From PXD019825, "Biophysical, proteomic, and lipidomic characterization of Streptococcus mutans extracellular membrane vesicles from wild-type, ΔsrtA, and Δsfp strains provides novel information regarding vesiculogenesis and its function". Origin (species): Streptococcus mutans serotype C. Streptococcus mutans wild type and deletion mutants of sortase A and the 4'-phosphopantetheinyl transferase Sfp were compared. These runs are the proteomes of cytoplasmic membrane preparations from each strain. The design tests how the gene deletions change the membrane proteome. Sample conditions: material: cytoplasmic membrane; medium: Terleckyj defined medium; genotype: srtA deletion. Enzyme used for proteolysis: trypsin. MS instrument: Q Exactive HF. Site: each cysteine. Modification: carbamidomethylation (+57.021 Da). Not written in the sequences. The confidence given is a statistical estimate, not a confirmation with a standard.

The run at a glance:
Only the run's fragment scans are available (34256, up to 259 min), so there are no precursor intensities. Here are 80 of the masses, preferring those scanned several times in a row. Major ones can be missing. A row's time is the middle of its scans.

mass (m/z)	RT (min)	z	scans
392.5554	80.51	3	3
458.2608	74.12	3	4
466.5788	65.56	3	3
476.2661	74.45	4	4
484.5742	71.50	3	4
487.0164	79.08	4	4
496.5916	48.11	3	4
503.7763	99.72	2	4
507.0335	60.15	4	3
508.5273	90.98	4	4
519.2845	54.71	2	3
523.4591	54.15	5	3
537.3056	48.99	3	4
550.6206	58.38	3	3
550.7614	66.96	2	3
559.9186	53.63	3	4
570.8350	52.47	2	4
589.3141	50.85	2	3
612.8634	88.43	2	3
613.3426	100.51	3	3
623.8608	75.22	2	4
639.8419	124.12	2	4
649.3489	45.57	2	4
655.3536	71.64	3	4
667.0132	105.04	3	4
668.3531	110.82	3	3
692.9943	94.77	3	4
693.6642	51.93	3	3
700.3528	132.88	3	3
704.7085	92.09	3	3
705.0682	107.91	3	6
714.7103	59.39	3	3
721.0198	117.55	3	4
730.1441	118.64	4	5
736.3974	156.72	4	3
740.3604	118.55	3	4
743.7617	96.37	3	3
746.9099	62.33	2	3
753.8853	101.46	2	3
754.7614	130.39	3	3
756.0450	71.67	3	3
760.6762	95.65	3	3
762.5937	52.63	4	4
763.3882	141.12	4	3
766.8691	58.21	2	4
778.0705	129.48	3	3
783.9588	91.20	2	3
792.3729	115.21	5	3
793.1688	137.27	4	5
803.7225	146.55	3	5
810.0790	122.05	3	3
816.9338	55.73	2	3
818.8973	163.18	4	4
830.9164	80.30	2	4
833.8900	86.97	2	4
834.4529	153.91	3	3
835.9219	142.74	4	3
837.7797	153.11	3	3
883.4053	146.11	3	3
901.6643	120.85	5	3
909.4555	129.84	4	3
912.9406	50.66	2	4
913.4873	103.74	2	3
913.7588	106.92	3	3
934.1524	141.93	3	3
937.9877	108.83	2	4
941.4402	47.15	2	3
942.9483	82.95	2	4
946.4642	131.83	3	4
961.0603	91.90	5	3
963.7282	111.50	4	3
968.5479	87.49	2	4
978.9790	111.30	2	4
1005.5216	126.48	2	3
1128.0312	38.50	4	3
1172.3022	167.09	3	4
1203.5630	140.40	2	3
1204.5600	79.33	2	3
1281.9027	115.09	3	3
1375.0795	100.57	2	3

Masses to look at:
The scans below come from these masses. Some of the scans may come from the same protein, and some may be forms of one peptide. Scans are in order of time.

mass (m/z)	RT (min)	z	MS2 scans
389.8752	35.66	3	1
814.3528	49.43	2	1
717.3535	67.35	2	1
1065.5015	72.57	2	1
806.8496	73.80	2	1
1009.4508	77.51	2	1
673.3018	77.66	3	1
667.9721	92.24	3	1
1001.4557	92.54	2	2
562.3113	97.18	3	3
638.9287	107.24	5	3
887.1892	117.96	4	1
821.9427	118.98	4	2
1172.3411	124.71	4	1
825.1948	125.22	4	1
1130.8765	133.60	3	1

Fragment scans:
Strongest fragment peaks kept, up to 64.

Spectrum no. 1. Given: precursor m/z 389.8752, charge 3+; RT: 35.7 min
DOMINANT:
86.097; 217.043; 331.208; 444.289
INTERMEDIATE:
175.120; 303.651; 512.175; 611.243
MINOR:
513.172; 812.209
Match: DSGHDVIIGVR
Match probability: 0.99
Ions assigned:
86.097 Imm-L/I
175.120 y1
331.208 y3
444.289 y4
512.175 b5
611.243 b6

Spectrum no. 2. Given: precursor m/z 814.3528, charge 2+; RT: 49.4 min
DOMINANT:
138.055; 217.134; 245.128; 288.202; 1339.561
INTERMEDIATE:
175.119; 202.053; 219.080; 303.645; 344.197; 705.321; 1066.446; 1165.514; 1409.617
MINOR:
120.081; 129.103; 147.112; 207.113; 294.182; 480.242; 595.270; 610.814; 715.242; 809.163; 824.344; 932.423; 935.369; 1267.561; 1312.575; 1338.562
Match: AM[+15.9949]PFVNQNDDDAFK
Match probability: 0.99
Ions assigned:
120.081 Imm-F
129.103 y1-H2O
147.112 y1
219.080 b2
294.182 y2
344.197 internal-PFV
480.242 y4
595.270 y5
705.321 y12++
824.344 y7
935.369 y8-NH3
1066.446 y9
1165.514 y10
1312.575 y11
1409.617 y12

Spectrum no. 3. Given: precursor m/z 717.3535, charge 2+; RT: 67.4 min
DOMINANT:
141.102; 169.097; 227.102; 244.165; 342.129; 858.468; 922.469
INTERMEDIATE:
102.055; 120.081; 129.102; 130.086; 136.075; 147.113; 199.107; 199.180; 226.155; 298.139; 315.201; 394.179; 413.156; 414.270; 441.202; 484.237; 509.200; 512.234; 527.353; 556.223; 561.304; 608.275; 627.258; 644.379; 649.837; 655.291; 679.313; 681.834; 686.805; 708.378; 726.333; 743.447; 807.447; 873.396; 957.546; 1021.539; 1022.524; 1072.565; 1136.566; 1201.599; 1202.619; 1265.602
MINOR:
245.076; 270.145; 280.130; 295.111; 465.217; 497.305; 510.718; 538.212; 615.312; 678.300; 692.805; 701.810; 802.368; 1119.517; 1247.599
Match: APEDVDVFM[+15.9949]VAPK
Match probability: 0.99
Ions assigned:
102.055 Imm-E
120.081 Imm-F
129.102 y1-H2O
130.086 y1-NH3
141.102 a2
147.113 y1
169.097 b2
199.107 internal-PE-CO
226.155 y2-H2O
227.102 internal-PE
244.165 y2
245.076 internal-ED
270.145 a3
280.130 b3-H2O
295.111 internal-FM[+15.9949]
298.139 b3
315.201 y3
342.129 internal-PED
394.179 internal-VFM[+15.9949]
414.270 y4
465.217 internal-FM[+15.9949]VA
484.237 a5
497.305 y5-CH4SO
512.234 b5
556.223 internal-PEDVD
561.304 y5
627.258 b6
644.379 y6-CH4SO
649.837 y12-CH4SO++
655.291 internal-PEDVDV
681.834 y12++
708.378 y6
726.333 b7
743.447 y7-CH4SO
807.447 y7
858.468 y8-CH4SO
873.396 b8
922.469 y8
1021.539 y9
1072.565 y10-CH4SO
1136.566 y10
1247.599 y11-H2O
1265.602 y11

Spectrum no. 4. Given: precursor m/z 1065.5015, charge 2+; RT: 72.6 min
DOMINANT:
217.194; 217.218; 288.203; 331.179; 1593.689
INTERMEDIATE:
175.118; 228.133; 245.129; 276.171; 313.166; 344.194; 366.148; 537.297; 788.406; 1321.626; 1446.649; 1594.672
Match: KAMPFVNQNDDDAFKIYN
Match probability: 0.60
Ions assigned:
313.166 b3-H2O
331.179 b3
344.194 internal-PFV
537.297 y4
788.406 b7
1446.649 b13
1593.689 b14

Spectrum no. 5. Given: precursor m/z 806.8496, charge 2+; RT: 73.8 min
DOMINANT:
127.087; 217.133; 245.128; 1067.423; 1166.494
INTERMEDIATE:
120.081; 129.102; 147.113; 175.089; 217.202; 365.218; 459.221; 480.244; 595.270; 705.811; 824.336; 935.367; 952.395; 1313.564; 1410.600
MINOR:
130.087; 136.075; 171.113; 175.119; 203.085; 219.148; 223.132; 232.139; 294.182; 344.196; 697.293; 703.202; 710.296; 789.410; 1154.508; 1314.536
Relative to scan 2, this peptide measures about 15.01 Da lighter. The peaks in common include that scan's y1, y2, y4, y5 and y7.
Match: AMPFVN[+0.9840]QNDDDAFK
Match probability: 0.98
Ions assigned:
120.081 Imm-F
129.102 y1-H2O
130.087 y1-NH3
147.113 y1
175.089 a2
203.085 b2
217.133 internal-PF-CO
245.128 internal-PF
294.182 y2
344.196 internal-PFV
365.218 y3
459.221 internal-PFVN[+0.9840]
480.244 y4
595.270 y5
697.293 y12-NH3++
705.811 y12++
710.296 y6
824.336 y7
935.367 y8-NH3
952.395 y8
1067.423 y9
1166.494 y10
1313.564 y11
1410.600 y12

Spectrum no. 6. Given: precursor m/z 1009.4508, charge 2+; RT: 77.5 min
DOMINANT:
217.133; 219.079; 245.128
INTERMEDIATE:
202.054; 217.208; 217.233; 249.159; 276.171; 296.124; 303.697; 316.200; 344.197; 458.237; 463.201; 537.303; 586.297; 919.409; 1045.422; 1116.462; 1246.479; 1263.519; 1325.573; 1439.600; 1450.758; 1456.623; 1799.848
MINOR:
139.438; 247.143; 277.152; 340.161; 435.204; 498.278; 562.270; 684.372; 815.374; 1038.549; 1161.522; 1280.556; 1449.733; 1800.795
Compared with scan 2, this peptide measures about 390.20 Da heavier. Recurring here: scan 2's b2. Shifted by that mass: that scan's y1 to 537.303 (y4 here), y2 to 684.372 (y5 here), y9 to 1456.623 (y12 here).
Match: AM[+15.9949]PFVNQNDDDAFKIYN
Match probability: 0.90
Ions assigned:
219.079 b2
296.124 y2
344.197 internal-PFV
435.204 a4
458.237 internal-PFVN
463.201 b4
537.303 y4
562.270 b5
586.297 internal-PFVNQ
684.372 y5
1325.573 y11-NH3
1439.600 y12-NH3
1456.623 y12

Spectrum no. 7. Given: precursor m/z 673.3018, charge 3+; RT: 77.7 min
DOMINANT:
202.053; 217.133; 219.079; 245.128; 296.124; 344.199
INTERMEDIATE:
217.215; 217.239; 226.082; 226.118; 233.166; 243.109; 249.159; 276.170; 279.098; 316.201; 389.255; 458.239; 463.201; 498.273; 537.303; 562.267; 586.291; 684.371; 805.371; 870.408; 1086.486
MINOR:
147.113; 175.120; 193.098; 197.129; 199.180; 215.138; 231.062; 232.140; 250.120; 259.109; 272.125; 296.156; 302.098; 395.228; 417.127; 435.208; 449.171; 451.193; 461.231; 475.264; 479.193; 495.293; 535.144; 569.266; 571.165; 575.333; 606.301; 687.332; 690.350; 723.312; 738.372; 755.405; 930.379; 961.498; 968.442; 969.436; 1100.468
Same neutral mass as scan 6, in a different charge state and at about the same time. The peaks in common include scan 6's b2, b4, b5, y2, y4 and y5.
Match: AM[+15.9949]PFVNQNDDDAFKIYN
Match probability: 0.99
Ions assigned:
219.079 b2
279.098 y2-NH3
296.124 y2
302.098 internal-DDA
344.199 internal-PFV
389.255 internal-FKI
417.127 internal-DDDA
435.208 a4
458.239 internal-PFVN
463.201 b4
498.273 b5-CH4SO
537.303 y4
562.267 b5
684.371 y5
738.372 y6-NH3
755.405 y6
968.442 y8-NH3
969.436 b9-CH4SO

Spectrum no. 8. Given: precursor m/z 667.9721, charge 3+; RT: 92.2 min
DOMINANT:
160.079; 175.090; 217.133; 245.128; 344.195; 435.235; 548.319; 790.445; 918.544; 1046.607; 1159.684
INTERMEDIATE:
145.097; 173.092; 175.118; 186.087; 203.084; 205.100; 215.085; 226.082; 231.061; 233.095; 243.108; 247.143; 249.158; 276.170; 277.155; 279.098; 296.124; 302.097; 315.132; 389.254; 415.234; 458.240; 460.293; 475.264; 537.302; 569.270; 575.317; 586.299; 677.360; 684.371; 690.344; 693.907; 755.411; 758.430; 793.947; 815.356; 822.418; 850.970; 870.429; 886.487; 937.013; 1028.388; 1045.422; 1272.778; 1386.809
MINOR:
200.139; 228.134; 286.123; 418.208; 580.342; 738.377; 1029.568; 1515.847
Compared with scan 7, this peptide measures about 15.99 Da lighter. The peaks in common include scan 7's y2, y4, y5 and y6. Shifted by that mass: that scan's b2 to 203.084.
Match: AMPFVNQNDDDAFKIYN
Match probability: 0.90
Ions assigned:
175.090 a2
203.084 b2
279.098 y2-NH3
296.124 y2
537.302 y4
684.371 y5
738.377 y6-NH3
755.411 y6
870.429 y7
Likely also present: MTANAENILQKLELPYR/3 at m/z 668.69, with y1 175.118, b2 233.095, y3 435.235, y4 548.319, y5 677.360, y6 790.445, y7 918.544, y9 1159.684, y11 1386.809, y12 1515.847

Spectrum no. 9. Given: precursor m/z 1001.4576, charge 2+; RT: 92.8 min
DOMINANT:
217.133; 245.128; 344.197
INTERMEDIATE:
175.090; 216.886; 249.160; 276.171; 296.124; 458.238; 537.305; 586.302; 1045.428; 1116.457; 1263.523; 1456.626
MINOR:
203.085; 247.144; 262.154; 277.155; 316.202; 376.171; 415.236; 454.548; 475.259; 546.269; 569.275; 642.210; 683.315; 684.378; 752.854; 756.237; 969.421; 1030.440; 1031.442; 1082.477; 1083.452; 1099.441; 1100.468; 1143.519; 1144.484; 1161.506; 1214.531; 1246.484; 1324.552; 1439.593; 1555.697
Same neutral mass as scan 8, at another charge. Shared peaks include that scan's b2, y2, y4 and y5.
Match: AMPFVNQNDDDAFKIYN
Match probability: 0.99
Ions assigned:
175.090 a2
203.085 b2
296.124 y2
344.197 internal-PFV
376.171 internal-MPF
458.238 internal-PFVN
537.305 y4
546.269 b5
684.378 y5
1082.477 y9-H2O
1083.452 y9-NH3
1100.468 y9
1214.531 y10
1439.593 y12-NH3
1456.626 y12
1555.697 y13

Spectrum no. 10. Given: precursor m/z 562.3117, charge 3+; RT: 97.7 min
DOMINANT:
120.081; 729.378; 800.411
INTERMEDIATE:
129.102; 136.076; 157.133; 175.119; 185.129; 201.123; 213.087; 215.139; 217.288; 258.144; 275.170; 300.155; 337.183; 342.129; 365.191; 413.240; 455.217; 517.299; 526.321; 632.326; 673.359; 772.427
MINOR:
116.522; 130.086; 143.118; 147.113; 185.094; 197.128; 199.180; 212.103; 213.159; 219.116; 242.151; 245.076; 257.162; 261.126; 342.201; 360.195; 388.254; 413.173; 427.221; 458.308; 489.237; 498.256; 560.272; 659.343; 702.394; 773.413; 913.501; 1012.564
Match: LADIIM[+15.9949]VLAPDEIQK
Match probability: 0.99
Ions assigned:
129.102 y1-H2O
130.086 y1-NH3
147.113 y1
157.133 a2
185.129 b2
213.087 internal-PD
213.159 internal-VL
242.151 internal-IQ
245.076 internal-DE
257.162 y2-H2O
258.144 y2-NH3
261.126 internal-IM[+15.9949]
275.170 y2
300.155 b3
342.129 internal-PDE
342.201 internal-DII
360.195 internal-IM[+15.9949]V
365.191 y6++
388.254 y3
413.240 b4
455.217 internal-PDEI
489.237 internal-DIIM[+15.9949]
517.299 y4
526.321 b5
632.326 y5
673.359 b6
729.378 y6
772.427 b7
800.411 y7
913.501 y8
1012.564 y9

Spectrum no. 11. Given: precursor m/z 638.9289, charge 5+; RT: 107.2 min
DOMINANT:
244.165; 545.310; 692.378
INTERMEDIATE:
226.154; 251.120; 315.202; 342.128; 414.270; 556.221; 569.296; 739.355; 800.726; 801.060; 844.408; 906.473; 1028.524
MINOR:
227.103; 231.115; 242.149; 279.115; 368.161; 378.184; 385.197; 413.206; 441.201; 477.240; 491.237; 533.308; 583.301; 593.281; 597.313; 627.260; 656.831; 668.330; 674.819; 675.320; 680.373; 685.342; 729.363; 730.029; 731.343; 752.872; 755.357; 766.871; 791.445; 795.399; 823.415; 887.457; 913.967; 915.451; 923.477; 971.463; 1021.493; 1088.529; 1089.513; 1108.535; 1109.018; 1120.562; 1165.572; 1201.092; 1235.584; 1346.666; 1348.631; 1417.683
Relative to scan 3, this peptide measures about 1756.92 Da heavier. Recurring here: scan 3's y2, y3 and y4.
Match: ALGFAHGFNIHFGYIKAPEDVDVFMVAPK
Match probability: 0.99
Ions assigned:
226.154 y2-H2O
227.103 internal-PE
231.115 internal-MV
242.149 b3
244.165 y2
251.120 internal-FM-CO
279.115 internal-FM
315.202 y3
342.128 internal-PED
368.161 internal-FGY
378.184 internal-VFM
414.270 y4
545.310 y5
556.221 internal-PEDVD
583.301 b11++
597.313 b6
656.831 b12++
685.342 b13++
692.378 y6
729.363 b20+++
766.871 b14++
791.445 y7
800.726 b22+++
801.060 b22+++ M+1
823.415 b15++
887.457 b16++
906.473 y8
913.967 b17-H2O++
915.451 b9
1028.524 b10
1120.562 y10
1346.666 y12

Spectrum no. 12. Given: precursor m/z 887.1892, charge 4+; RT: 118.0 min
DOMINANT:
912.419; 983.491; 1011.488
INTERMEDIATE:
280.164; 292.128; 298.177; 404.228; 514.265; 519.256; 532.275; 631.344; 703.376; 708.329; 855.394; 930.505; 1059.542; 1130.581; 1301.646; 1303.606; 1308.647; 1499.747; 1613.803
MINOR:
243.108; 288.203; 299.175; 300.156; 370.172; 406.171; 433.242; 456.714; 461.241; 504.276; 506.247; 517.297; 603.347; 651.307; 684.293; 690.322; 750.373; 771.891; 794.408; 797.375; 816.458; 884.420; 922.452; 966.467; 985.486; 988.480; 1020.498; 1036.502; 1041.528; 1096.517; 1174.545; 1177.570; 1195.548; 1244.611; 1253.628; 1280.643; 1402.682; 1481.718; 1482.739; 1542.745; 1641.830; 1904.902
Match: RTYTEGFGVPSLYAVYQNPTGNAENIALDWAK
Match probability: 0.99
Ions assigned:
243.108 internal-QN
280.164 internal-PSL-H2O
292.128 internal-YQ
298.177 internal-PSL
300.156 internal-ALD
370.172 internal-NPTG
404.228 y3
406.171 internal-YQN
456.714 b8++
461.241 internal-PSLY
506.247 b9++
519.256 y4
532.275 internal-PSLYA
631.344 internal-PSLYAV
651.307 b5
690.322 b6-H2O
703.376 y6
708.329 b6
750.373 y14++
771.891 b14++
816.458 y7
855.394 b7
884.420 a8
912.419 b8
930.505 y8
983.491 a9
1011.488 b9
1041.528 y9-H2O
1059.542 y9
1130.581 y10
1177.570 b11-H2O
1244.611 y11
1301.646 y12
1308.647 b12
1402.682 y13
1481.718 y14-H2O
1482.739 y14-NH3
1499.747 y14
1542.745 b14
1613.803 y15
1641.830 b15
1904.902 y17

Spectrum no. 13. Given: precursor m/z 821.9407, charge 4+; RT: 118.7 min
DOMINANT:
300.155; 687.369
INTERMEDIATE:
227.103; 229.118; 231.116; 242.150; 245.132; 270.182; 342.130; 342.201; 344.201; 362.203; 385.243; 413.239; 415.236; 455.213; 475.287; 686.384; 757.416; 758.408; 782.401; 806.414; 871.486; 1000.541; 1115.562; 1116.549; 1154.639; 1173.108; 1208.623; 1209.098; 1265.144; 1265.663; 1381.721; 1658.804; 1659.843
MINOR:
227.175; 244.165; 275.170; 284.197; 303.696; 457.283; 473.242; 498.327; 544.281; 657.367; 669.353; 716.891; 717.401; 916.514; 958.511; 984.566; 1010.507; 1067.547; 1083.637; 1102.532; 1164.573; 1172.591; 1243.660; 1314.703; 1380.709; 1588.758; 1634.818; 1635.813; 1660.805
Match: LADIIMVLAPDEIQKDIYKDEIAPN[+0.9840]LSAGK
Match probability: 0.98
Ions assigned:
227.175 internal-II
229.118 internal-DI
231.116 internal-MV
242.150 internal-IQ
245.132 internal-IM
275.170 y3
284.197 internal-VLA
300.155 b3
342.130 internal-PDE
342.201 internal-DII
344.201 internal-IMV
362.203 y4
385.243 a4
413.239 b4
415.236 internal-MVLA
455.213 internal-PDEI
457.283 y5-H2O
473.242 internal-DIIM
475.287 y5
657.367 b6
669.353 y7-H2O
687.369 y7
758.408 y8
782.401 y21+++
871.486 y9
1000.541 y10
1115.562 y11
1164.573 y21-NH3++
1173.108 y21++
1208.623 y22++
1243.660 y12
1265.144 y23++
1314.703 y24++
1634.818 y15
1635.813 y15 M+1

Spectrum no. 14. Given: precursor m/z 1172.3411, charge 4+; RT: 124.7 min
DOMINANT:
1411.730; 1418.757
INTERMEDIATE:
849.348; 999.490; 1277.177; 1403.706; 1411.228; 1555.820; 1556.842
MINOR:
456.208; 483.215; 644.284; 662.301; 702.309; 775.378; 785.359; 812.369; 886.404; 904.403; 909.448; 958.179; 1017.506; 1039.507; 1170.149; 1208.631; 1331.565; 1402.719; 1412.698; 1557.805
Match: no confident match

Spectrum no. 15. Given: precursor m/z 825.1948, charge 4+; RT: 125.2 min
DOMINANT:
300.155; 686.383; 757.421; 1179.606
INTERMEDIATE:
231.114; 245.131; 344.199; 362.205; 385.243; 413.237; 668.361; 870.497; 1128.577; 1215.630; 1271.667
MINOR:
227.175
Match: not identified

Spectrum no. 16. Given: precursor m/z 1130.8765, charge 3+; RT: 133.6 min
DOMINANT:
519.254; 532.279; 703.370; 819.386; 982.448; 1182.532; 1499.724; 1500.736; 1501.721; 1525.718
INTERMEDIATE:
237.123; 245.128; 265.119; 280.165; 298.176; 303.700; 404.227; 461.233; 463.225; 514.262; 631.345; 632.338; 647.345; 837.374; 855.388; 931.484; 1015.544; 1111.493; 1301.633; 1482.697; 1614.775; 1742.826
Compared with scan 12, this peptide measures about 155.12 Da lighter. The peaks in common include that scan's y3, y4 and y6.
Match: TYTEGFGVPSLYAVYQNPTGNAEN[+0.9840]IALDWAK
Match probability: 0.75
Other contenders: TYTEGFGVPSLYAVYQN[+0.9840]PTGNAENIALDWAK, probability 0.10
Ions assigned under the best match:
237.123 a2
265.119 b2
280.165 internal-PSL-H2O
298.176 internal-PSL
404.227 y3
519.254 y4
631.345 internal-PSLYAV
632.338 y5
703.370 y6
837.374 b8-H2O
855.388 b8
931.484 y8
1482.697 y14-H2O
1500.736 y14
1614.775 y15
1742.826 y16

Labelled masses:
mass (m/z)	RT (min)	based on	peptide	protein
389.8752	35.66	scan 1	DSGHDVIIGVR	ilvC
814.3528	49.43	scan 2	AM[+15.9949]PFVNQNDDDAFK	ilvC
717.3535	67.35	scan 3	APEDVDVFM[+15.9949]VAPK	ilvC
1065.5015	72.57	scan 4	KAMPFVNQNDDDAFKIYN (uncertain)	ilvC, if the peptide is right
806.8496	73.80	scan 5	AMPFVN[+0.9840]QNDDDAFK	ilvC
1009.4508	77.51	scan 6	AM[+15.9949]PFVNQNDDDAFKIYN	ilvC
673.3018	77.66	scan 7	AM[+15.9949]PFVNQNDDDAFKIYN	ilvC
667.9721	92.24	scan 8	AMPFVNQNDDDAFKIYN	ilvC
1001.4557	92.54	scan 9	AMPFVNQNDDDAFKIYN	ilvC
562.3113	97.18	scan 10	LADIIM[+15.9949]VLAPDEIQK	ilvC
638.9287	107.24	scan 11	ALGFAHGFNIHFGYIKAPEDVDVFMVAPK	ilvC
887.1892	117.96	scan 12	RTYTEGFGVPSLYAVYQNPTGNAENIALDWAK	ilvC
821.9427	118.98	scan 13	LADIIMVLAPDEIQKDIYKDEIAPN[+0.9840]LSAGK	ilvC
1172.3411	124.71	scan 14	no label	-
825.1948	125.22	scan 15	no label	-
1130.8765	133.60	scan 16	TYTEGFGVPSLYAVYQNPTGNAEN[+0.9840]IALDWAK (site uncertain)	ilvC

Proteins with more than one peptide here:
- Scans 1, 2, 3, 5, 6, 7, 8, 9, 10, 11, 12, 13 and 16: 9 peptides of Ketol-acid reductoisomerase (NADP(+)) (ilvC, Q8DW43). These scans cover residues 39-49, 73-131, 139-170 and 324-340 of its 340 residues. Scan 4 may belong here too.